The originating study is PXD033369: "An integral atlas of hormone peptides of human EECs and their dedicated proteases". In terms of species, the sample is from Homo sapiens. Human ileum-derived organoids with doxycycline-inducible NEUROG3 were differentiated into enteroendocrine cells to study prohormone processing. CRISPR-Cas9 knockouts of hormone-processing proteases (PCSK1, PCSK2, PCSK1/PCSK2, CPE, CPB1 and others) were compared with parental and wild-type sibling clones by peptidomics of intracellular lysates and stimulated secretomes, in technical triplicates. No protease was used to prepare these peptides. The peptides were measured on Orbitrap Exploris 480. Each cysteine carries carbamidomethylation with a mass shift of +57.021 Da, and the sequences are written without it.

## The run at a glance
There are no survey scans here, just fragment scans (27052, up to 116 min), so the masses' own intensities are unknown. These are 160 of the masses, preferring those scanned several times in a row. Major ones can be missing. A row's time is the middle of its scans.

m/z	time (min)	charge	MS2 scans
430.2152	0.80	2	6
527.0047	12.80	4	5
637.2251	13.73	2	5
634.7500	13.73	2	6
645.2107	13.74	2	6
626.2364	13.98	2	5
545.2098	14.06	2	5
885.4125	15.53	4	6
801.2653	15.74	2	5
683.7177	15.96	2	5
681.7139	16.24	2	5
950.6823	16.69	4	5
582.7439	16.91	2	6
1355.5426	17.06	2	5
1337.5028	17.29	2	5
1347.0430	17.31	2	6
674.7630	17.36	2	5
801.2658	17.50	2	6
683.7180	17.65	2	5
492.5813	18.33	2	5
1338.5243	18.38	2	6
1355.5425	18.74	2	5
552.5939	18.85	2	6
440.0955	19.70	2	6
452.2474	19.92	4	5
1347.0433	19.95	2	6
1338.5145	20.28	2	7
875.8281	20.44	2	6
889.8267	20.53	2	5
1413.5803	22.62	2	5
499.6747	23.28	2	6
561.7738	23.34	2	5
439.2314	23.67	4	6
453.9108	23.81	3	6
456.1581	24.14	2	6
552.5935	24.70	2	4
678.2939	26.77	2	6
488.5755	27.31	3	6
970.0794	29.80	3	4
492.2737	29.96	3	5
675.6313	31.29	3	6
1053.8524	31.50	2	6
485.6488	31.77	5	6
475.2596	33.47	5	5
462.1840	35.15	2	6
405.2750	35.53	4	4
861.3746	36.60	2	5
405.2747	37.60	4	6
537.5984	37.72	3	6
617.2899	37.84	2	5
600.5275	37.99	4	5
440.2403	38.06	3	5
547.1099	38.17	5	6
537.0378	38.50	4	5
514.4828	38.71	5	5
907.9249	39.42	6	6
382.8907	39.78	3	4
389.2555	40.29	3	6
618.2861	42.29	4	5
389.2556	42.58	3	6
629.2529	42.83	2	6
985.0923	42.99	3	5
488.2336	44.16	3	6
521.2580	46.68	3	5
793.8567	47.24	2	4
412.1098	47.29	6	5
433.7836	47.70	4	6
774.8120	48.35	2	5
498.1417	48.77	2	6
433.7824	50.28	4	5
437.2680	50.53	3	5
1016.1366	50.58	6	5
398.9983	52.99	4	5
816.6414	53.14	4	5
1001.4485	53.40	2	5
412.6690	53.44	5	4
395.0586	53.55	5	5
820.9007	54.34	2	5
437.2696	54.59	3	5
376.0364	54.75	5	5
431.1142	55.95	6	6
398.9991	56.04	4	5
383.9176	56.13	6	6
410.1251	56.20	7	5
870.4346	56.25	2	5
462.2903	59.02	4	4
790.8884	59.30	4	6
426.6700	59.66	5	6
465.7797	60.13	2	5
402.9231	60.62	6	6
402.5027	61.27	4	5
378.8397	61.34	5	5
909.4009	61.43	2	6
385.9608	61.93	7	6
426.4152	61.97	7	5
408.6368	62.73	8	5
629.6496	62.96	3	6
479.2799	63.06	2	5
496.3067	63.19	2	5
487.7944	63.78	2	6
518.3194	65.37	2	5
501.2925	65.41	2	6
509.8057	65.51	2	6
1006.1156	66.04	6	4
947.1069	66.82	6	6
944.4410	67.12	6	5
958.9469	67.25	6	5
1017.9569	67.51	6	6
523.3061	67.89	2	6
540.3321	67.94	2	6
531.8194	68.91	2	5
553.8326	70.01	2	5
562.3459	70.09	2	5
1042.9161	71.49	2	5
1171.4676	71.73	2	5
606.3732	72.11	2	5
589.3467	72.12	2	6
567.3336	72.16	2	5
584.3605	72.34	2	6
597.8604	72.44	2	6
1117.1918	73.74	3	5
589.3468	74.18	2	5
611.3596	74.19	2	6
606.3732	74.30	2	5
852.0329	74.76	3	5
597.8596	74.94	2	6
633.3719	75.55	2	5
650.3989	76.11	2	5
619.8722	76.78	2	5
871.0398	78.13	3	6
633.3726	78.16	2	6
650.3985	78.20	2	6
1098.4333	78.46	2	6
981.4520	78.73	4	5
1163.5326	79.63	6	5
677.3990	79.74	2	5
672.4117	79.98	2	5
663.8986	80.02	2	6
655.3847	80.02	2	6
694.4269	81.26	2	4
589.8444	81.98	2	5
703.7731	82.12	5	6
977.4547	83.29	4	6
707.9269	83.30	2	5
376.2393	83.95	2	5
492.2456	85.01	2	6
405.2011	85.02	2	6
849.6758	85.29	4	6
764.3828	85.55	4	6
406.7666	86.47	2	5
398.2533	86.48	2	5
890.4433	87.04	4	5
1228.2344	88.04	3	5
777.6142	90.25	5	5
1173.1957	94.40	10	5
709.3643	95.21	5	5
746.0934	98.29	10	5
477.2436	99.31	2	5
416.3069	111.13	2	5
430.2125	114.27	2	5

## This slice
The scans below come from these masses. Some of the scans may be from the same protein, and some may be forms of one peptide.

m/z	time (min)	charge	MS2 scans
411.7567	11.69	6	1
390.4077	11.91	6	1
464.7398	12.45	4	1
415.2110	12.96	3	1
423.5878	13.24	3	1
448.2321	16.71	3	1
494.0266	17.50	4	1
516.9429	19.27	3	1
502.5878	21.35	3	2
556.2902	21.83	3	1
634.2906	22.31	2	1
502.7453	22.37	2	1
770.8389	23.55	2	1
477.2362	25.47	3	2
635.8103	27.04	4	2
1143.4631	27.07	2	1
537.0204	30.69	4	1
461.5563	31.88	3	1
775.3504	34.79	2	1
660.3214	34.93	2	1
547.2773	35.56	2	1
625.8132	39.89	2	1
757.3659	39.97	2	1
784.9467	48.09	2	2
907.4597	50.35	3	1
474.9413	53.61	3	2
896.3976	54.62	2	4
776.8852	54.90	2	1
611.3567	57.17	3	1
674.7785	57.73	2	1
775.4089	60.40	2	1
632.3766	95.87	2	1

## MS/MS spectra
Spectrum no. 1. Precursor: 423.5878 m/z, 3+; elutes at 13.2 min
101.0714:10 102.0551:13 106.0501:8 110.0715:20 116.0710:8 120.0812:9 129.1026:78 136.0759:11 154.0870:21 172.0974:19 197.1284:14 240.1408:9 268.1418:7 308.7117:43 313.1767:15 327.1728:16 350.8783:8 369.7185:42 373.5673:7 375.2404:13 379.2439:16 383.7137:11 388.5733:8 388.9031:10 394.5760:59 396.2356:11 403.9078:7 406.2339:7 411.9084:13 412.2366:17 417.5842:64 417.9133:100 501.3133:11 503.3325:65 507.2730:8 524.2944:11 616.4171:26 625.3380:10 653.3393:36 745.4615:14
Peak labels:
m/z 106.05: y1
m/z 375.24: y3
m/z 503.33: y4
m/z 616.42: y5
m/z 308.71: y5++
m/z 745.46: y6
m/z 501.31: y8++
m/z 268.14: b2
m/z 396.24: b3
m/z 524.29: b4
m/z 653.34: b5
m/z 327.17: b5++
m/z 383.71: b6++
m/z 507.27: b4-NH3
m/z 417.58: p-H2O+++
m/z 417.91: p-NH3+++
m/z 101.07: imm. Q
m/z 102.06: imm. E
Putative peptide: (-17.03)-QRKQEIKRLS (0.99)
Protein: Epidermal growth factor receptor kinase substrate 8 (EPS8, Q12929)

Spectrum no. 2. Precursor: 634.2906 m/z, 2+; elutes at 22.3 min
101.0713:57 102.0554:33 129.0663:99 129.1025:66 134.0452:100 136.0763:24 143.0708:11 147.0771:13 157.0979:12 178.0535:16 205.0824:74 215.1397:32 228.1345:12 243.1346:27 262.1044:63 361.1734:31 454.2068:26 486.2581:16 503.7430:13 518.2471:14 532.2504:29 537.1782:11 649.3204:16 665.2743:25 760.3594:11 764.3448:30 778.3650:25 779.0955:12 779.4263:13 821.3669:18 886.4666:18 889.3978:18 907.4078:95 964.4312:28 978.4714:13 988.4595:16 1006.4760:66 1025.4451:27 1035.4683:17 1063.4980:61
Peak labels:
m/z 134.05: y1
m/z 205.08: y2
m/z 262.10: y3
m/z 361.17: y4
m/z 1025.45: y9
m/z 243.13: b2
m/z 486.26: b4
m/z 649.32: b5
m/z 778.37: b6
m/z 907.41: b7
m/z 454.21: b7++
m/z 1006.48: b8
m/z 503.74: b8++
m/z 1063.50: b9
m/z 532.25: b9++
m/z 760.36: b6-H2O
m/z 889.40: b7-H2O
m/z 988.46: b8-H2O
m/z 215.14: a2
m/z 101.07: int. GA-CO
m/z 129.07: int. GA
m/z 129.10: int. VG-CO
m/z 157.10: int. VG
m/z 228.13: int. VGA
m/z 102.06: imm. E
m/z 136.08: imm. Y
Putative peptide: LEKDYEEVGAD (0.99)
Protein: Tubulin alpha-1C chain (TUBA1C, Q9BQE3)

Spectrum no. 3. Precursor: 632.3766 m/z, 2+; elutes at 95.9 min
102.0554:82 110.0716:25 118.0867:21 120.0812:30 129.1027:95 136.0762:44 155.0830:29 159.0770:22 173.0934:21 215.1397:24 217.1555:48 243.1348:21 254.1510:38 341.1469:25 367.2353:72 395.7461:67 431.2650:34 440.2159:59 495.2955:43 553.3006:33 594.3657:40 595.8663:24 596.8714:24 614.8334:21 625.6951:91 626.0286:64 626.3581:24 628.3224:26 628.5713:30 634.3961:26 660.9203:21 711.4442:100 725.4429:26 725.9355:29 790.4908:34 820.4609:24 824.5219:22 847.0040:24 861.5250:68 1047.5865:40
Peak labels:
m/z 118.09: y1
m/z 217.16: y2
m/z 711.44: y8
m/z 824.52: y9
m/z 341.15: b4
m/z 440.22: b5
m/z 553.30: b6
m/z 820.46: b9
m/z 1047.59: b12
m/z 159.08: a2
m/z 254.15: int. PGV
m/z 367.24: int. PGVI
m/z 495.30: int. PGIVGA
Putative peptide: DAPGVIPGIVGAVV (0.90)
Protein: CD99 antigen (CD99, P14209)

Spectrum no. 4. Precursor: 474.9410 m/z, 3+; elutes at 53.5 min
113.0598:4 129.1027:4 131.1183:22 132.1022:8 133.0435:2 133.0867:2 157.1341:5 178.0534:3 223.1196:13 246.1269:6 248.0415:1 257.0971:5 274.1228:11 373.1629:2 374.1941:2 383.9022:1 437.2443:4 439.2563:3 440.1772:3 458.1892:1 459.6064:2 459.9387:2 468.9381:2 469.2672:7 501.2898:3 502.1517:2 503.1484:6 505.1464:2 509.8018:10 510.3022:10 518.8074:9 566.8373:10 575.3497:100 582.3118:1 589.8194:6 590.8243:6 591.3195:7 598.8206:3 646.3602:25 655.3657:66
Peak labels:
m/z 132.10: y1
m/z 575.35: y9++
m/z 383.90: y9+++
m/z 655.37: y10++
m/z 437.24: y10+++
m/z 274.12: b2
m/z 582.31: b9++
m/z 646.36: b10++
m/z 566.84: y9-NH3++
m/z 246.13: a2
m/z 468.94: p-H2O+++
m/z 469.27: p-NH3+++
m/z 133.04: imm. C(cam)
Putative peptide: LCPGRIRYFKI (0.90)
Protein: Alpha-2-HS-glycoprotein (AHSG, P12763, Bos taurus), a common contaminant

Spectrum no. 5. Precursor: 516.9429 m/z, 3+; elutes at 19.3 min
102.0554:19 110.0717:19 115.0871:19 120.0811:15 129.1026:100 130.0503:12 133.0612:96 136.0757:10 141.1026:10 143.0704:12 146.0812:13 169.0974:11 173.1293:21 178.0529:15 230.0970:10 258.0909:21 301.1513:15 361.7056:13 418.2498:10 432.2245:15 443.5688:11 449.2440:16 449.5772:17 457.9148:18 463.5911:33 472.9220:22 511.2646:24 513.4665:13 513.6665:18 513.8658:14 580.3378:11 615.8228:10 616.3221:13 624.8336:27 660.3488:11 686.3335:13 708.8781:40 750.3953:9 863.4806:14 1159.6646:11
Peak labels:
m/z 133.06: y1
m/z 301.15: y3
m/z 686.33: y6
m/z 750.40: b6
m/z 863.48: b7
m/z 624.83: b10++
m/z 708.88: b12++
m/z 615.82: b10-H2O++
m/z 616.32: b10-NH3++
m/z 511.26: p-NH3+++
m/z 136.08: imm. Y
Putative peptide: KYKCGLIKPCPAN (0.90)
Protein: Protein FAM3D (FAM3D, Q96BQ1)

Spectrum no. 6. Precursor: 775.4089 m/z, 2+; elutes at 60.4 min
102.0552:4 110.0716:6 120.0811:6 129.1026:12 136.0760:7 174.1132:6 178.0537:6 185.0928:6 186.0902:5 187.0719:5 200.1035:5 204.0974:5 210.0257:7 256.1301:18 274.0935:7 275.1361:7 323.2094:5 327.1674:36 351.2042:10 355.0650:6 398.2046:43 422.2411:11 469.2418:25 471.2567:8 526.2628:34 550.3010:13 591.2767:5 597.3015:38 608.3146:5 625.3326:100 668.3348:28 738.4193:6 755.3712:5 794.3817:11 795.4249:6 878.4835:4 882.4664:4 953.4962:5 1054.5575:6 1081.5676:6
Peak labels:
m/z 204.10: y2
m/z 275.14: y3
m/z 471.26: y5
m/z 625.33: y7
m/z 738.42: y8
m/z 882.47: y10
m/z 1081.57: y13
m/z 185.09: b2
m/z 256.13: b3
m/z 327.17: b4
m/z 398.20: b5
m/z 469.24: b6
m/z 526.26: b7
m/z 597.30: b8
m/z 668.33: b9
m/z 755.37: b10
m/z 187.07: y2-NH3
m/z 794.38: b11-H2O
m/z 200.10: int. AQ
m/z 351.20: int. PGPV
m/z 422.24: int. PGPVA
m/z 550.30: int. PGPVAQ
Putative peptide: (+42.01)-AAAAAAGAASGLPGPVAQG (0.99)
Protein: Importin-9 (IPO9, Q96P70)

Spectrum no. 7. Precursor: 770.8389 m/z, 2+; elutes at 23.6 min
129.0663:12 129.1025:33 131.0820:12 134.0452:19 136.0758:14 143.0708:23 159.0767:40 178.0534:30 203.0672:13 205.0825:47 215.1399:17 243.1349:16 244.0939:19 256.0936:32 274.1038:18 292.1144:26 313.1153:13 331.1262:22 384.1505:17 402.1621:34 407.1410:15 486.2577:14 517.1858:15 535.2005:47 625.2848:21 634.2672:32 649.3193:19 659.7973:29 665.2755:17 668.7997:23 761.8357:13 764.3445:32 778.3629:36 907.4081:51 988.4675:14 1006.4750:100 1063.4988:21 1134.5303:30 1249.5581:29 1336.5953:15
Relative to scan 2, the neutral mass is about 273.10 Da heavier. Shared peaks include scan 2's b4, b5, b6, b7, b8, b9, y1 and y2. Shifted by that mass, divided by the ion's charge: scan 2's b9++ to 668.80 (b12++ here), y3 to 535.20 (y6 here), y4 to 634.27 (y7 here).
Peak labels:
m/z 134.05: y1
m/z 205.08: y2
m/z 292.11: y3
m/z 407.14: y4
m/z 535.20: y6
m/z 634.27: y7
m/z 243.13: b2
m/z 486.26: b4
m/z 649.32: b5
m/z 778.36: b6
m/z 907.41: b7
m/z 1006.48: b8
m/z 1063.50: b9
m/z 1134.53: b10
m/z 1249.56: b11
m/z 625.28: b11++
m/z 1336.60: b12
m/z 668.80: b12++
m/z 274.10: y3-H2O
m/z 517.19: y6-H2O
m/z 988.47: b8-H2O
m/z 659.80: b12-H2O++
m/z 215.14: a2
m/z 761.84: p-H2O++
m/z 129.07: int. GA
m/z 131.08: int. SA-CO
m/z 159.08: int. SA
m/z 203.07: int. DS
m/z 244.09: int. GAD
m/z 331.13: int. GADS
m/z 136.08: imm. Y
Putative peptide: LEKDYEEVGADSAD (0.99)
Protein: Tubulin alpha-1C chain (TUBA1C, Q9BQE3)

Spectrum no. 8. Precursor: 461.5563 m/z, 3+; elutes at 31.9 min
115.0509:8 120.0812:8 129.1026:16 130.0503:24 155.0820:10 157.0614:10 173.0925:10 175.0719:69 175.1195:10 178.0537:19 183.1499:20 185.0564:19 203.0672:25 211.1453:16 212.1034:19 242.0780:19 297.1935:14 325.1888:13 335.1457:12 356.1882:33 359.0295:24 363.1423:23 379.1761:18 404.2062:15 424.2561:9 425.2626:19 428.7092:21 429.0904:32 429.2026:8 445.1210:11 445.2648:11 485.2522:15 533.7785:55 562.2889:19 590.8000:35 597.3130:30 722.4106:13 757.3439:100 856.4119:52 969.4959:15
Peak labels:
m/z 175.12: y1
m/z 425.26: y3
m/z 597.31: y5
m/z 757.34: y6
m/z 379.18: y6++
m/z 856.41: y7
m/z 428.71: y7++
m/z 969.50: y8
m/z 485.25: y8++
m/z 533.78: y9++
m/z 562.29: y10++
m/z 590.80: y11++
m/z 203.07: b2
m/z 185.06: b2-H2O
m/z 242.08: b3-H2O
m/z 175.07: a2
m/z 115.05: int. GG
m/z 155.08: int. GP
m/z 183.15: int. PL-CO
m/z 211.15: int. PL
m/z 212.10: int. GGP
m/z 325.19: int. GGPL
Putative peptide: DSGGPLVCGDHLR (0.99)
Protein: Kallikrein-6 (KLK6, Q92876)

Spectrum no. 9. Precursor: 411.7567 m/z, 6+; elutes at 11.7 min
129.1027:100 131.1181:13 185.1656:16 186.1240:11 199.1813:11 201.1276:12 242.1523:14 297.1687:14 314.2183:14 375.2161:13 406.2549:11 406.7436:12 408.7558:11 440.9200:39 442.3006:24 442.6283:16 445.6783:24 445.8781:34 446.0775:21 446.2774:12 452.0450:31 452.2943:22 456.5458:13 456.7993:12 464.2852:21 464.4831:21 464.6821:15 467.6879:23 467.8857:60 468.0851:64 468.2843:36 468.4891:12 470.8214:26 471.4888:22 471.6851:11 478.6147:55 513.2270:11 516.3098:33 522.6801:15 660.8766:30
Peak labels:
m/z 470.82: y9++
m/z 314.22: y9+++
m/z 442.30: y13+++
m/z 522.68: y16+++
m/z 242.15: b2
m/z 129.10: y1-H2O
m/z 408.76: p-H2O^6
Putative peptide: LQAKSDEKAAVAGKKPVVGKKGKK (0.60); or something unlisted (0.40)
Protein: Large ribosomal subunit protein uL4 (RPL4, P36578), if the peptide is right

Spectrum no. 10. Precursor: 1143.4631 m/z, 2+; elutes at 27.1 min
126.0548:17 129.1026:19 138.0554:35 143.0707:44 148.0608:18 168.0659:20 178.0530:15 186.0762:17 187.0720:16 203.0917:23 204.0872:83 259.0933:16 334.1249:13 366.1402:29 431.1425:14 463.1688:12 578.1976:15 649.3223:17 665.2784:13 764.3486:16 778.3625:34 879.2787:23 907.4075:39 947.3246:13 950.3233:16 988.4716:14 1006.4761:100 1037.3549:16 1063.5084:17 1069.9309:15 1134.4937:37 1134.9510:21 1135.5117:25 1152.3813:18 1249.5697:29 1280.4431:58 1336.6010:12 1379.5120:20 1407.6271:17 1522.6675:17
Against scan 7, the neutral mass is about 745.25 Da heavier. Recurring here: that scan's b5, b6, b7, b8, b9, b11 and b12. Shifted by that mass: scan 7's y1 to 879.28 (y8 here), y2 to 950.32 (y9 here), y3 to 1037.35 (y10 here), y4 to 1152.38 (y11 here), y6 to 1280.44 (y13 here).
Peak labels:
m/z 148.06: y1
m/z 334.12: y3
m/z 463.17: y4
m/z 578.20: y5
m/z 879.28: y8
m/z 950.32: y9
m/z 1037.35: y10
m/z 1152.38: y11
m/z 1280.44: y13
m/z 1379.51: y14
m/z 649.32: b5
m/z 778.36: b6
m/z 907.41: b7
m/z 1006.48: b8
m/z 1063.51: b9
m/z 1249.57: b11
m/z 1336.60: b12
m/z 1407.63: b13
m/z 1522.67: b14
m/z 1069.93: b20++
m/z 259.09: y2-H2O
m/z 988.47: b8-H2O
m/z 1134.95: p-NH3++
m/z 187.07: int. AD
m/z 431.14: int. GEDE
Putative peptide: LEKDYEEVGADSADGEDEGEE (0.99)
Protein: Tubulin alpha-1C chain (TUBA1C, Q9BQE3)

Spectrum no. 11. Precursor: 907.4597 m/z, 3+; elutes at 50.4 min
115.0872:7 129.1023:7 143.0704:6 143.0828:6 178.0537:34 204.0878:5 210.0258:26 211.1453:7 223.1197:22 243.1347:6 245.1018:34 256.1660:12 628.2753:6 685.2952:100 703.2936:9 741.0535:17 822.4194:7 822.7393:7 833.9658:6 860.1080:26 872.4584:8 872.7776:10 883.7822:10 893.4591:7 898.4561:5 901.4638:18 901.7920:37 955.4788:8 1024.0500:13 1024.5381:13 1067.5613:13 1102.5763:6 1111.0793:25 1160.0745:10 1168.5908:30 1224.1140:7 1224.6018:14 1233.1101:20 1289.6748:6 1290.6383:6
Peak labels:
m/z 1024.05: y17++
m/z 1067.56: y18++
m/z 1111.08: y19++
m/z 1168.59: y20++
m/z 1233.11: y21++
m/z 1289.67: y22++
m/z 860.11: y22+++
m/z 883.78: y23+++
m/z 143.08: b2
m/z 256.17: b3
m/z 1102.58: y19-NH3++
m/z 1160.07: y20-NH3++
m/z 1224.11: y21-H2O++
m/z 1224.60: y21-NH3++
m/z 115.09: a2
m/z 901.46: p-H2O+++
m/z 901.79: p-NH3+++
Putative peptide: AALEDSSGSSELQEIMRRRQEKIS (0.90)
Protein: Epidermal growth factor receptor kinase substrate 8 (EPS8, Q12929)

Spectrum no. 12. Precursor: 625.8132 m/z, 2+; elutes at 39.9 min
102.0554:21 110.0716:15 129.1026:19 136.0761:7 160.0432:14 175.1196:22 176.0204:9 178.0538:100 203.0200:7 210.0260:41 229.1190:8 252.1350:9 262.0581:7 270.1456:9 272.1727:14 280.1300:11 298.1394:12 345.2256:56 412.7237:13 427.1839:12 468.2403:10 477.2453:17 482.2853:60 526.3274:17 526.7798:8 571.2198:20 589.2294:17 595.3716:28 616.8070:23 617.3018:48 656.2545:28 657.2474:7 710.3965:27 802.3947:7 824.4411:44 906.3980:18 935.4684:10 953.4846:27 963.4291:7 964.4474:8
Peak labels: no assignments
Putative peptide: no confident match

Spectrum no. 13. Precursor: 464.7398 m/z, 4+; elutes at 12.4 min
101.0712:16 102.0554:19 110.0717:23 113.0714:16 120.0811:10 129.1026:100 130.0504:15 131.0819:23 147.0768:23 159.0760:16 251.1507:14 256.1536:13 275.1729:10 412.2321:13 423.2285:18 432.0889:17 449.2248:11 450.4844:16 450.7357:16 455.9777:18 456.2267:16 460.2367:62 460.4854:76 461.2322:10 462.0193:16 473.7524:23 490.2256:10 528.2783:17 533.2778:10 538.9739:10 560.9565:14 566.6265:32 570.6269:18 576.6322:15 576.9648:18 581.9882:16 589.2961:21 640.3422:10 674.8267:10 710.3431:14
Peak labels:
m/z 147.08: y1
m/z 275.17: y2
m/z 412.23: y3
m/z 256.15: y4++
m/z 640.34: y5
m/z 528.28: y12+++
m/z 566.63: y13+++
m/z 450.48: y14++++
m/z 159.08: b2
m/z 570.63: b14+++
m/z 130.05: y1-NH3
m/z 533.28: y8-NH3++
m/z 131.08: a2
m/z 460.24: p-H2O++++
m/z 460.49: p-NH3++++
m/z 101.07: imm. Q
m/z 102.06: imm. E
m/z 110.07: imm. H
m/z 450.74: y14++++ M+1
Putative peptide: GTDKDKEQWKEVHKQ (0.99)
Protein: L-lactate dehydrogenase A chain (LDHA, P00338)

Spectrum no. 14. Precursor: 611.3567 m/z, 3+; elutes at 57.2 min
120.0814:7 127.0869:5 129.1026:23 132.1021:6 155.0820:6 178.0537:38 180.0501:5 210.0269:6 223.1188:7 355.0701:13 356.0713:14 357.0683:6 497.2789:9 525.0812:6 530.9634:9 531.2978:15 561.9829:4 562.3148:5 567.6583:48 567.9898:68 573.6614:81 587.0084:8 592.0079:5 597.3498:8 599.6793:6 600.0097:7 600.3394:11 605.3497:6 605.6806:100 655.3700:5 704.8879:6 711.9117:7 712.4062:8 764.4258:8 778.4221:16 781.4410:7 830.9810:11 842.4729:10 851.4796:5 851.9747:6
Peak labels:
m/z 132.10: y1
m/z 655.37: y10++
m/z 711.91: y11++
m/z 155.08: b2
m/z 497.28: b9++
m/z 830.98: y13-NH3++
m/z 704.89: b12-NH3++
m/z 778.42: b13-NH3++
m/z 842.47: b14-NH3++
m/z 127.09: a2
m/z 605.35: p-H2O+++
m/z 605.68: p-NH3+++
m/z 120.08: imm. F
Putative peptide: GPVRLCPGRIRYFKI (0.90)
Protein: Alpha-2-HS-glycoprotein (AHSG, P12763, Bos taurus), a common contaminant

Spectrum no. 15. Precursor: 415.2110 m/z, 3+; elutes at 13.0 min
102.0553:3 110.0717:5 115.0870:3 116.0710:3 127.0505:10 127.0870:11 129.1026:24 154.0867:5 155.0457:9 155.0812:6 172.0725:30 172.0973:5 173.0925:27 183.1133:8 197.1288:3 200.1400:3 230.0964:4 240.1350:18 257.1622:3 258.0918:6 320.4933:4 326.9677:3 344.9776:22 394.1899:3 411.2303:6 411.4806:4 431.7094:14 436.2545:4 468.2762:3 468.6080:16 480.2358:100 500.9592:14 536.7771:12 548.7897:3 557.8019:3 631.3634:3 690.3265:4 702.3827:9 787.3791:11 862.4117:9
Peak labels:
m/z 173.09: y2
m/z 702.38: y7
m/z 862.41: y8
m/z 431.71: y8++
m/z 480.24: y9++
m/z 320.49: y9+++
m/z 536.78: y10++
m/z 172.07: b2
m/z 155.08: y2-H2O
m/z 155.05: b2-NH3
m/z 257.16: a3
m/z 230.10: int. PC-CO
m/z 258.09: int. PC
m/z 102.06: imm. E
Putative peptide: GNIPCGSKEKPG (0.90)
Protein: Kallikrein-6 (KLK6, Q92876)

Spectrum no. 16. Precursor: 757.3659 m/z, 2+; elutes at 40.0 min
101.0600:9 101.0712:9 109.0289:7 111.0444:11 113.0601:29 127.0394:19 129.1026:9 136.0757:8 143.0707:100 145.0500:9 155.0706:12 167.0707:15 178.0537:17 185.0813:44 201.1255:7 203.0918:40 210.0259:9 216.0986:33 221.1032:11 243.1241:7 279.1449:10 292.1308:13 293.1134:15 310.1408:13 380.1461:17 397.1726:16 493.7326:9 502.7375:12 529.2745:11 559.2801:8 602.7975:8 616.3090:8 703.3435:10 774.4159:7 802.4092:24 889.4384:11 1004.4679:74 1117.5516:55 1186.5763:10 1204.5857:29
Peak labels:
m/z 310.14: y2
m/z 397.17: y3
m/z 529.27: b5
m/z 616.31: b6
m/z 703.34: b7
m/z 802.41: b8
m/z 889.44: b9
m/z 1004.47: b10
m/z 502.74: b10++
m/z 1117.55: b11
m/z 559.28: b11++
m/z 1204.59: b12
m/z 602.80: b12++
m/z 292.13: y2-H2O
m/z 293.11: y2-NH3
m/z 380.15: y3-NH3
m/z 493.73: b10-H2O++
m/z 1186.58: b12-H2O
m/z 774.42: a8
m/z 201.13: int. IS
m/z 216.10: int. SQ
m/z 101.07: imm. Q
m/z 136.08: imm. Y
Putative peptide: ARDSVSSVSDISQY (0.99)
Protein: Epidermal growth factor receptor kinase substrate 8 (EPS8, Q12929)

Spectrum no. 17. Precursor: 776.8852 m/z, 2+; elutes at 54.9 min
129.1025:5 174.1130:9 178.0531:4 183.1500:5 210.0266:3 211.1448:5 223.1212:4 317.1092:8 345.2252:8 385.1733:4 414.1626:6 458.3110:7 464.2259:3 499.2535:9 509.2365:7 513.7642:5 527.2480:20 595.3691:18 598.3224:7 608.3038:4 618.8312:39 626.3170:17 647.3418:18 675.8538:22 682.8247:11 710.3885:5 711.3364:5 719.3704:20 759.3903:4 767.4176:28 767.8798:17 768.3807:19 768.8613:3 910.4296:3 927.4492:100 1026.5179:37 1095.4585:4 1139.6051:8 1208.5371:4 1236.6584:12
Against scan 8, the neutral mass is about 170.11 Da heavier. Moved by the same mass, divided by the ion's charge: that scan's y1 to 345.23 (y3 here), y3 to 595.37 (y5 here), y5 to 767.42 (y7 here), y6 to 927.45 (y8 here), y6++ to 464.23 (y8++ here).
Peak labels:
m/z 345.23: y3
m/z 458.31: y4
m/z 595.37: y5
m/z 767.42: y7
m/z 927.45: y8
m/z 464.23: y8++
m/z 1026.52: y9
m/z 513.76: y9++
m/z 1139.61: y10
m/z 1236.66: y11
m/z 618.83: y11++
m/z 647.34: y12++
m/z 675.85: y13++
m/z 719.37: y14++
m/z 317.11: b4
m/z 414.16: b5
m/z 527.25: b6
m/z 626.32: b7
m/z 1095.46: b11
m/z 1208.54: b12
m/z 682.82: b13++
m/z 711.34: b14++
m/z 910.43: y8-NH3
m/z 509.24: b6-H2O
m/z 608.30: b7-H2O
m/z 499.25: a6
m/z 598.32: a7
m/z 767.88: p-H2O++
m/z 183.15: int. PL-CO
m/z 211.14: int. PL
m/z 768.38: p-H2O++ M+1
Putative peptide: DSGGPLVCGDHLRGL (0.99)
Protein: Kallikrein-6 (KLK6, Q92876)

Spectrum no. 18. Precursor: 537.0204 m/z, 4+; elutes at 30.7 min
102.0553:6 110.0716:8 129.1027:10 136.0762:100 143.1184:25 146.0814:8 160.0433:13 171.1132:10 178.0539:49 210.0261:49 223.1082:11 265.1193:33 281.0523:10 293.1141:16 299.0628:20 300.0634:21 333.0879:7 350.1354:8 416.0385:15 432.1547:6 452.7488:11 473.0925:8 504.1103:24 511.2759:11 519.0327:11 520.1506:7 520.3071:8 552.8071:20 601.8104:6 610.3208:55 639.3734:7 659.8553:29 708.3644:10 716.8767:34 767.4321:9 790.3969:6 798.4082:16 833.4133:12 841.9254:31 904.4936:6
Peak labels:
m/z 511.28: y4
m/z 639.37: y5
m/z 767.43: y6
m/z 904.49: y7
m/z 452.75: y7++
m/z 552.81: y9++
m/z 610.32: y10++
m/z 659.86: y11++
m/z 716.88: y12++
m/z 798.41: y13++
m/z 841.93: y14++
m/z 293.11: b2
m/z 350.14: b3
m/z 601.81: y10-NH3++
m/z 708.36: y12-NH3++
m/z 833.41: y14-NH3++
m/z 265.12: a2
m/z 143.12: int. GL-CO
m/z 171.11: int. GL
m/z 102.06: imm. E
m/z 110.07: imm. H
m/z 136.08: imm. Y
Putative peptide: YEGLSYNVDSLHQKHQRA (0.99)
Protein: Disintegrin and metalloproteinase domain-containing protein 10 (ADAM10, O14672)

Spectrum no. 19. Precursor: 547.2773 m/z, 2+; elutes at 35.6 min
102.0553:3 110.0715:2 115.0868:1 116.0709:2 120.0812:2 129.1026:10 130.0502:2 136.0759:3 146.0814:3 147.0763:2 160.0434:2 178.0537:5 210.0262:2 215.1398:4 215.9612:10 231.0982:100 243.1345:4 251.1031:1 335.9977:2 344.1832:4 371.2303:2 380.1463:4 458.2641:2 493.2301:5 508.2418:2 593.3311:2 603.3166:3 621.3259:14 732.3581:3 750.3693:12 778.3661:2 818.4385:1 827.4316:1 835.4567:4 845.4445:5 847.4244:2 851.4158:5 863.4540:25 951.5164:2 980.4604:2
Peak labels:
m/z 231.10: y2
m/z 344.18: y3
m/z 851.42: y7
m/z 980.46: y8
m/z 243.13: b2
m/z 371.23: b3
m/z 458.26: b4
m/z 621.33: b5
m/z 750.37: b6
m/z 863.45: b7
m/z 603.32: b5-H2O
m/z 732.36: b6-H2O
m/z 845.44: b7-H2O
m/z 215.14: a2
m/z 593.33: a5
m/z 835.46: a7
m/z 251.10: int. SY
m/z 380.15: int. SYE
m/z 493.23: int. SYEL
m/z 508.24: int. EKSY
m/z 102.06: imm. E
m/z 136.08: imm. Y
Putative peptide: LEKSYELPD (0.90)

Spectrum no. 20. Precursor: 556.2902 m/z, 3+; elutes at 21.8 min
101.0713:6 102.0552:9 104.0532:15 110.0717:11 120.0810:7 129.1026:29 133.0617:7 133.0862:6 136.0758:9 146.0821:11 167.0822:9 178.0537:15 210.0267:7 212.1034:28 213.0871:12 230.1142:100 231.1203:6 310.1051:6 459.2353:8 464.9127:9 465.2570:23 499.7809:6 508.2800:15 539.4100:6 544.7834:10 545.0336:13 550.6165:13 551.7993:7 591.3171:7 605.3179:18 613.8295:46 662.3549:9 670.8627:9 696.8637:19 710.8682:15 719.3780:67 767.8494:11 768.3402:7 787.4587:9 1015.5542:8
Peak labels:
m/z 133.06: y1
m/z 230.11: y2
m/z 465.26: b4
m/z 787.46: b7
m/z 1015.55: b9
m/z 508.28: b9++
m/z 613.83: b11++
m/z 662.35: b12++
m/z 719.38: b13++
m/z 212.10: y2-H2O
m/z 213.09: y2-NH3
m/z 605.32: b11-NH3++
m/z 710.87: b13-NH3++
m/z 550.62: p-NH3+++
m/z 104.05: imm. M
m/z 231.12: y2 M+1
Putative peptide: RPPNPPKPMPNPNPN (0.99)
Protein: CD99 antigen (CD99, P14209)

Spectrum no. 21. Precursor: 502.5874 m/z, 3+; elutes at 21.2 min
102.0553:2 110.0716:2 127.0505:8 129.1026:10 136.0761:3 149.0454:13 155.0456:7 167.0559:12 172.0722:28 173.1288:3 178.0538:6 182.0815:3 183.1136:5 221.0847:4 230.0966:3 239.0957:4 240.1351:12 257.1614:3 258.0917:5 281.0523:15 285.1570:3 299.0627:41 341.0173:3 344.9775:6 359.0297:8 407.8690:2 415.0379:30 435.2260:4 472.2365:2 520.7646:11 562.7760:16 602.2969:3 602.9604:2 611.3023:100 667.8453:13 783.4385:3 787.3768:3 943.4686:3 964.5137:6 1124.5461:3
Against scan 15, this peptide measures about 262.13 Da heavier. The peaks in common include that scan's b2. Shifted by that mass, divided by the ion's charge: that scan's y2 to 435.23 (y4 here), y7 to 964.51 (y9 here), y8 to 1124.55 (y10 here), y8++ to 562.78 (y10++ here), y9++ to 611.30 (y11++ here).
Peak labels:
m/z 182.08: y1
m/z 435.23: y4
m/z 964.51: y9
m/z 1124.55: y10
m/z 562.78: y10++
m/z 611.30: y11++
m/z 407.87: y11+++
m/z 667.85: y12++
m/z 172.07: b2
m/z 285.16: b3
m/z 602.30: y11-H2O++
m/z 155.05: b2-NH3
m/z 257.16: a3
m/z 230.10: int. PC-CO
m/z 258.09: int. PC
m/z 102.06: imm. E
m/z 136.08: imm. Y
Putative peptide: GNIPCGSKEKPGVY (0.90)
Protein: Kallikrein-6 (KLK6, Q92876)

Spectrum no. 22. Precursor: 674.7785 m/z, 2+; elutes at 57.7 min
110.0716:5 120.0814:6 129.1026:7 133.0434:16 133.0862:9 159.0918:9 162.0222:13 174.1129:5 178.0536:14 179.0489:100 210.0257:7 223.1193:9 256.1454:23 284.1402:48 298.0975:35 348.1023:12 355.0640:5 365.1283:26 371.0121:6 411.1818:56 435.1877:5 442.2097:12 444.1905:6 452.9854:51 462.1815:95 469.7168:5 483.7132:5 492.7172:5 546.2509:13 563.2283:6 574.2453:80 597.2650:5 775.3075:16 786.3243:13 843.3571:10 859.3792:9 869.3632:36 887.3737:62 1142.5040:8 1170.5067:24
Peak labels:
m/z 179.05: y1
m/z 365.13: y2
m/z 462.18: y3
m/z 563.23: y4
m/z 775.31: y6
m/z 298.10: b2
m/z 411.18: b3
m/z 574.25: b4
m/z 786.32: b6
m/z 887.37: b7
m/z 444.19: b7++
m/z 492.72: b8++
m/z 1170.51: b9
m/z 869.36: b7-H2O
m/z 435.19: b7-H2O++
m/z 483.71: b8-H2O++
m/z 133.04: a1
m/z 546.25: a4
m/z 859.38: a7
m/z 1142.50: a9
m/z 256.15: int. PW-CO
m/z 284.14: int. PW
m/z 597.27: int. PDTPW
m/z 110.07: imm. H
m/z 159.09: imm. W
Putative peptide: CHLYPDTPWC (0.99)
Protein: Beta-1,3-N-acetylglucosaminyltransferase lunatic fringe (LFNG, Q8NES3)

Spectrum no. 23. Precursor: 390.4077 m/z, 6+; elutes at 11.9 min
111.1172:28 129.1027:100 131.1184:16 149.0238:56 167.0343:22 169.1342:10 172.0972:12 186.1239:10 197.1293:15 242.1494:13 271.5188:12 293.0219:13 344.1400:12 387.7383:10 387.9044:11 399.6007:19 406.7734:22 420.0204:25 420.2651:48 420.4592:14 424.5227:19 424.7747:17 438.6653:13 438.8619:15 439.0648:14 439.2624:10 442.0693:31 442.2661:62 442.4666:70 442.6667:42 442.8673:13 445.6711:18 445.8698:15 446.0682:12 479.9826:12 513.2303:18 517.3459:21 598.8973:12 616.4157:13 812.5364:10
Peak labels:
m/z 517.35: y5
m/z 616.42: y6
m/z 812.54: y8
m/z 406.77: y8++
m/z 271.52: y8+++
m/z 598.90: y12++
m/z 399.60: y12+++
m/z 479.98: y15+++
m/z 242.15: b2
m/z 129.10: y1-H2O
m/z 186.12: y2-H2O
Putative peptide: LQAKSDEKAAVAGKKPVVGKKGK (0.90)
Protein: Large ribosomal subunit protein uL4 (RPL4, P36578)

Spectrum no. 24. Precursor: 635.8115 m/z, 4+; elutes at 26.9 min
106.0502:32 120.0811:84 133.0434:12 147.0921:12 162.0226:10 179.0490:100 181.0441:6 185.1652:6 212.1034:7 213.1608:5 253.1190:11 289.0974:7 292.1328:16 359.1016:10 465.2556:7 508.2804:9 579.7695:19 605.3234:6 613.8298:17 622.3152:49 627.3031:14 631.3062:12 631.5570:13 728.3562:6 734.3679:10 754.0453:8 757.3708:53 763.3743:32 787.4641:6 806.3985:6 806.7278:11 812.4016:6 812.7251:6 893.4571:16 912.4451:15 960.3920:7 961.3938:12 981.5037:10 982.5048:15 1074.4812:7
Against scan 20, this peptide measures about 873.37 Da heavier. Shared peaks include that scan's b4, b7, b9++ and b11++.
Peak labels:
m/z 106.05: y1
m/z 253.12: y2
m/z 465.26: b4
m/z 787.46: b7
m/z 508.28: b9++
m/z 613.83: b11++
m/z 893.46: b16++
m/z 734.37: b21+++
m/z 763.37: b22+++
m/z 812.40: b23+++
m/z 605.32: b11-NH3++
m/z 631.31: p-H2O++++
m/z 631.56: p-NH3++++
m/z 292.13: int. GSF
m/z 120.08: imm. F
Putative peptide: RPPNPPKPMPNPNPNHPSSSGSFS (0.90)
Protein: CD99 antigen (CD99, P14209)

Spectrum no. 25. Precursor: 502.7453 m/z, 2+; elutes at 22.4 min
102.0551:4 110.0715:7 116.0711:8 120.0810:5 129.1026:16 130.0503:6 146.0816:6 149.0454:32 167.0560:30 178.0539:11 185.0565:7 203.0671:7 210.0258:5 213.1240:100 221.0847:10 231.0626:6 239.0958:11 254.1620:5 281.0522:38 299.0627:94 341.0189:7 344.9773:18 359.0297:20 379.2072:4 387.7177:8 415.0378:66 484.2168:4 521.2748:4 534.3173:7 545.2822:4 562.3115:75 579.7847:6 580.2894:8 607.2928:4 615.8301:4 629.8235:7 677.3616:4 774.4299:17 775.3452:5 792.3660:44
Peak labels:
m/z 116.07: y1
m/z 213.12: y2
m/z 521.27: y5
m/z 774.43: y7
m/z 387.72: y7++
m/z 231.06: b2
m/z 484.22: b4
m/z 792.37: b7
m/z 379.21: y7-NH3++
m/z 775.35: b7-NH3
m/z 203.07: a2
m/z 562.31: int. PRPPN
Putative peptide: DDPRPPNPP (0.99)
Protein: CD99 antigen (CD99, P14209)

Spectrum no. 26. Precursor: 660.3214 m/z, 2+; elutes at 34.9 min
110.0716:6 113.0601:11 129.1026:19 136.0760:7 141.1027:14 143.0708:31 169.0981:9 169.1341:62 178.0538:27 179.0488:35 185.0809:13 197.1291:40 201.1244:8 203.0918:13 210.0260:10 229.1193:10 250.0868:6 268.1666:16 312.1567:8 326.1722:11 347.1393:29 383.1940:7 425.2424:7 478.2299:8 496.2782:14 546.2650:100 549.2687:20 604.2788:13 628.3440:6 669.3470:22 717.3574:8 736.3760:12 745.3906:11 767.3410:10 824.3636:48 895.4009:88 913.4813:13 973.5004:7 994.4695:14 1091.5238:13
Peak labels:
m/z 179.05: y1
m/z 250.09: y2
m/z 347.14: y3
m/z 604.28: y5
m/z 767.34: y6
m/z 824.36: y7
m/z 895.40: y8
m/z 994.47: y9
m/z 1091.52: y10
m/z 546.27: y10++
m/z 229.12: b2
m/z 326.17: b3
m/z 425.24: b4
m/z 496.28: b5
m/z 973.50: b9
m/z 201.12: a2
m/z 141.10: int. PA-CO
m/z 169.10: int. PA
m/z 169.13: int. PV-CO
m/z 197.13: int. PV
m/z 268.17: int. PVA
m/z 312.16: int. DPV
m/z 383.19: int. DPVA
m/z 478.23: int. GYKE
m/z 136.08: imm. Y
Putative peptide: LDPVAGYKEPAC (0.99)
Protein: Alpha-2-HS-glycoprotein (AHSG, P12763, Bos taurus), a common contaminant

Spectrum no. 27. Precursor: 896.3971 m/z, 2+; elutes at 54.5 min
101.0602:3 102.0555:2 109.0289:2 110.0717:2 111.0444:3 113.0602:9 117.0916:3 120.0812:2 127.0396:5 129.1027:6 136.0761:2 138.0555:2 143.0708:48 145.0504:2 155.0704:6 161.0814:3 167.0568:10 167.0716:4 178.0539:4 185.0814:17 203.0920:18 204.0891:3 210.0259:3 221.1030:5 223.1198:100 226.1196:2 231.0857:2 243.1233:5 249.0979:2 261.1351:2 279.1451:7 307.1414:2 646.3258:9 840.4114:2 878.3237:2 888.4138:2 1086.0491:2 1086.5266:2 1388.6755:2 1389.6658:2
Peak labels: no assignments
Putative peptide: unassigned

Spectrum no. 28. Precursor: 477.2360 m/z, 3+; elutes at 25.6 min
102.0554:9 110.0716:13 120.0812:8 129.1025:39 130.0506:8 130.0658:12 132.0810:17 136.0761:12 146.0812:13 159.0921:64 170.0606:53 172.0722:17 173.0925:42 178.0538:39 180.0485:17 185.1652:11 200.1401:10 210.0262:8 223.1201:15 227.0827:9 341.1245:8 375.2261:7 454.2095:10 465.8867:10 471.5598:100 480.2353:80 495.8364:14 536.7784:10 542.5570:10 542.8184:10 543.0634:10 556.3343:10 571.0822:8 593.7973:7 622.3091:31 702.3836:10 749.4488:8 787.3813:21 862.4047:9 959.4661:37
Relative to scan 15, the neutral mass is about 186.07 Da heavier. Recurring here: that scan's y2, y7, y8, y9++ and y10++.
Peak labels:
m/z 173.09: y2
m/z 702.38: y7
m/z 862.40: y8
m/z 959.47: y9
m/z 480.24: y9++
m/z 536.78: y10++
m/z 593.80: y11++
m/z 622.31: y12++
m/z 341.12: b3-NH3
m/z 454.21: b4-NH3
m/z 471.56: p-NH3+++
m/z 172.07: int. GN
m/z 102.06: imm. E
m/z 159.09: imm. W
Putative peptide: WGNIPCGSKEKPG (0.99)
Protein: Kallikrein-6 (KLK6, Q92876)

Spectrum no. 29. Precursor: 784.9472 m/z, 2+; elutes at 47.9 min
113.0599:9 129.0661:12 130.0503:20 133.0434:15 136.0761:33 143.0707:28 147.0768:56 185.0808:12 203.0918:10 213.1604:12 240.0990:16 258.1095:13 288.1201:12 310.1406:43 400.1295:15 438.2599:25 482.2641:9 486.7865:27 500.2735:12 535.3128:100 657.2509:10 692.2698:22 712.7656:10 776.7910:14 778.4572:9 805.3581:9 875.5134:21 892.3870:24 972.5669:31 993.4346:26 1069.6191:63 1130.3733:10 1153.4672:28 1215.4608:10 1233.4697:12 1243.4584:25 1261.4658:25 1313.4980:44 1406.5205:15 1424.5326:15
Peak labels:
m/z 778.46: y7
m/z 875.51: y8
m/z 438.26: y8++
m/z 972.57: y9
m/z 486.79: y9++
m/z 1069.62: y10
m/z 535.31: y10++
m/z 213.16: b2
m/z 500.27: b5
m/z 482.26: b5-H2O
m/z 288.12: int. TAD
m/z 310.14: int. DPP
Putative peptide: VLTADPPPPPLPAER-(-0.98) (0.90)
Protein: Beta-1,3-N-acetylglucosaminyltransferase lunatic fringe (LFNG, Q8NES3)

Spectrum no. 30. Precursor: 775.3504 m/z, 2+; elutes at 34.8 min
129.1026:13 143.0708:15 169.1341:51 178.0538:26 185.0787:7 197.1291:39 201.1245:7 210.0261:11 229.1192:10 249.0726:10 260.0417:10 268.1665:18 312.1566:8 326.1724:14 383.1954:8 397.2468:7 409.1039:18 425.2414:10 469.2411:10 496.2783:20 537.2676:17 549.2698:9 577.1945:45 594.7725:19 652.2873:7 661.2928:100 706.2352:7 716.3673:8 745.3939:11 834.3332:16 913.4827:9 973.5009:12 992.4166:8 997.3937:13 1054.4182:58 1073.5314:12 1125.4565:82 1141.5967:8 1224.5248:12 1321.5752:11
Against scan 26, this peptide measures about 230.06 Da heavier. Recurring here: that scan's b2, b3, b4, b5 and b9. Shifted by that mass: scan 26's y1 to 409.10 (y3 here), y3 to 577.19 (y5 here), y5 to 834.33 (y7 here), y6 to 997.39 (y8 here), y7 to 1054.42 (y9 here).
Peak labels:
m/z 249.07: y2
m/z 409.10: y3
m/z 577.19: y5
m/z 706.24: y6
m/z 834.33: y7
m/z 997.39: y8
m/z 1054.42: y9
m/z 1125.46: y10
m/z 1224.52: y11
m/z 1321.58: y12
m/z 661.29: y12++
m/z 229.12: b2
m/z 326.17: b3
m/z 425.24: b4
m/z 496.28: b5
m/z 716.37: b7
m/z 973.50: b9
m/z 1141.60: b11
m/z 652.29: y12-H2O++
m/z 201.12: a2
m/z 397.25: a4
m/z 169.13: int. PV-CO
m/z 197.13: int. PV
m/z 268.17: int. PVA
m/z 312.16: int. DPV
m/z 383.20: int. DPVA
Putative peptide: LDPVAGYKEPACDD (0.99)
Protein: Alpha-2-HS-glycoprotein (AHSG, P12763, Bos taurus), a common contaminant

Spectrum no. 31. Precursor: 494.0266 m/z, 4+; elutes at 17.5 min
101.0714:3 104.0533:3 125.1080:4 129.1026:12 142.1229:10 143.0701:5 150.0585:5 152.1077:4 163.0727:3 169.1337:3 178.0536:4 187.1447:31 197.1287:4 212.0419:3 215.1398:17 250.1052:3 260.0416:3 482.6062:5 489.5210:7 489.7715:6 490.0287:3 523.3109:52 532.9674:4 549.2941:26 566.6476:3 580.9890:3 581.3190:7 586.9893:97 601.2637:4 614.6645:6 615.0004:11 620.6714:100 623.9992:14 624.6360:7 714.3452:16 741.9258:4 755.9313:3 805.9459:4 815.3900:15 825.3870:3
Peak labels:
m/z 163.07: y2
m/z 250.11: y3
m/z 523.31: y10++
m/z 549.29: y15+++
m/z 586.99: y16+++
m/z 620.67: y17+++
m/z 215.14: b2
m/z 197.13: b2-H2O
m/z 187.14: a2
m/z 489.52: p-H2O++++
m/z 489.77: p-NH3++++
m/z 101.07: imm. Q
Putative peptide: LTIAEERDKRLAAKQSSG (0.90)
Protein: Small ribosomal subunit protein eS4, X isoform (RPS4X, P62701) (or a close relative)

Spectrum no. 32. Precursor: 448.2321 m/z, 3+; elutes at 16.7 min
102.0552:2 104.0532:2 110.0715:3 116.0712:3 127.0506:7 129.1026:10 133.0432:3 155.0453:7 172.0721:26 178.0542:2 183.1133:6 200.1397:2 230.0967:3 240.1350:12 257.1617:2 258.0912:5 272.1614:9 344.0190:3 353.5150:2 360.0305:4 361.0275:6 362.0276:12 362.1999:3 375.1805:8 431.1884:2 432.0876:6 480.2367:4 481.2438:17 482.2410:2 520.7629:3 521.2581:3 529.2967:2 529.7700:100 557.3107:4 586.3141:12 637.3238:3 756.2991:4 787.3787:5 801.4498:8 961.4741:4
Compared with scan 15, the neutral mass is about 99.06 Da heavier. Shared peaks include scan 15's b2. Moved by the same mass, divided by the ion's charge: that scan's y2 to 272.16 (y3 here), y7 to 801.45 (y8 here), y8 to 961.47 (y9 here), y8++ to 481.24 (y9++ here), y9++ to 529.77 (y10++ here).
Peak labels:
m/z 272.16: y3
m/z 529.30: y5
m/z 801.45: y8
m/z 961.47: y9
m/z 481.24: y9++
m/z 529.77: y10++
m/z 353.52: y10+++
m/z 586.31: y11++
m/z 172.07: b2
m/z 520.76: y10-H2O++
m/z 521.26: y10-NH3++
m/z 155.05: b2-NH3
m/z 257.16: a3
m/z 230.10: int. PC-CO
m/z 258.09: int. PC
m/z 102.06: imm. E
m/z 133.04: imm. C(cam)
Putative peptide: GNIPCGSKEKPGV (0.99)
Protein: Kallikrein-6 (KLK6, Q92876)

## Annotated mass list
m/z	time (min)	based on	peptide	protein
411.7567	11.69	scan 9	LQAKSDEKAAVAGKKPVVGKKGKK (uncertain)	RPL4, if the peptide is right
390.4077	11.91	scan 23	LQAKSDEKAAVAGKKPVVGKKGK	RPL4
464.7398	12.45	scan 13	GTDKDKEQWKEVHKQ	LDHA
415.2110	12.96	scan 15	GNIPCGSKEKPG	KLK6
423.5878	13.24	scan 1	(-17.03)-QRKQEIKRLS	EPS8
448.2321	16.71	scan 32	GNIPCGSKEKPGV	KLK6
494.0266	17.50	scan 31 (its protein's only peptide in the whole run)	LTIAEERDKRLAAKQSSG	RPS4X (or a close relative) (rests on one peptide)
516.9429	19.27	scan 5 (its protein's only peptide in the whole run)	KYKCGLIKPCPAN	FAM3D (rests on one peptide)
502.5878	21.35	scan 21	GNIPCGSKEKPGVY	KLK6
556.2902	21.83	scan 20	RPPNPPKPMPNPNPN	CD99
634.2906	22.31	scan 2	LEKDYEEVGAD	TUBA1C
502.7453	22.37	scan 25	DDPRPPNPP	CD99
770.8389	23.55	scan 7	LEKDYEEVGADSAD	TUBA1C
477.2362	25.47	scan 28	WGNIPCGSKEKPG	KLK6
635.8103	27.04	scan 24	RPPNPPKPMPNPNPNHPSSSGSFS	CD99
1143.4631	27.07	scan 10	LEKDYEEVGADSADGEDEGEE	TUBA1C
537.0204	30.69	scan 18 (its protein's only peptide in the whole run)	YEGLSYNVDSLHQKHQRA	ADAM10 (rests on one peptide)
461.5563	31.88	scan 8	DSGGPLVCGDHLR	KLK6
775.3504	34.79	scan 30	LDPVAGYKEPACDD	AHSG of Bos taurus, a contaminant
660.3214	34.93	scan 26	LDPVAGYKEPAC	AHSG of Bos taurus, a contaminant
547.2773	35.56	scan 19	LEKSYELPD	-
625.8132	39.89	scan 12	unknown	-
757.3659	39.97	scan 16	ARDSVSSVSDISQY	EPS8
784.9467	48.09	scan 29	VLTADPPPPPLPAER-(-0.98)	LFNG
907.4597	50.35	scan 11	AALEDSSGSSELQEIMRRRQEKIS	EPS8
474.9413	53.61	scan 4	LCPGRIRYFKI	AHSG of Bos taurus, a contaminant
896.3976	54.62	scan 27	unknown	-
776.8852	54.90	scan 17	DSGGPLVCGDHLRGL	KLK6
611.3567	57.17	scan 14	GPVRLCPGRIRYFKI	AHSG of Bos taurus, a contaminant
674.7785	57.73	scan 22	CHLYPDTPWC	LFNG
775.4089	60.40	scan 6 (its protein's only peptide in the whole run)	(+42.01)-AAAAAAGAASGLPGPVAQG	IPO9 (rests on one peptide)
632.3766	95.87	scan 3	DAPGVIPGIVGAVV	CD99

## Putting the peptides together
- Scans 1, 11 and 16: 3 peptides of Epidermal growth factor receptor kinase substrate 8 (EPS8, Q12929). These scans cover residues 52-65, 467-476 and 782-805 of its 822 residues.
- Scans 2, 7 and 10: 3 peptides of Tubulin alpha-1C chain (TUBA1C, Q9BQE3). These scans cover residues 428-448 of its 449 residues.
- Scans 3, 20, 24 and 25: 4 peptides of CD99 antigen (CD99, P14209). These scans cover residues 65-91 and 122-135 of its 185 residues.
- Scans 4, 14, 26 and 30: 4 peptides of Alpha-2-HS-glycoprotein (AHSG, P12763, Bos taurus), a common contaminant. These scans cover residues 21-34 and 345-359 of its 359 residues.
- Scans 8, 15, 17, 21, 28 and 32: 6 peptides of Kallikrein-6 (KLK6, Q92876). These scans cover residues 196-210 and 213-227 of its 244 residues.
- Scans 22 and 29: 2 peptides of Beta-1,3-N-acetylglucosaminyltransferase lunatic fringe (LFNG, Q8NES3). These scans cover residues 23-37 and 364-373 of its 379 residues.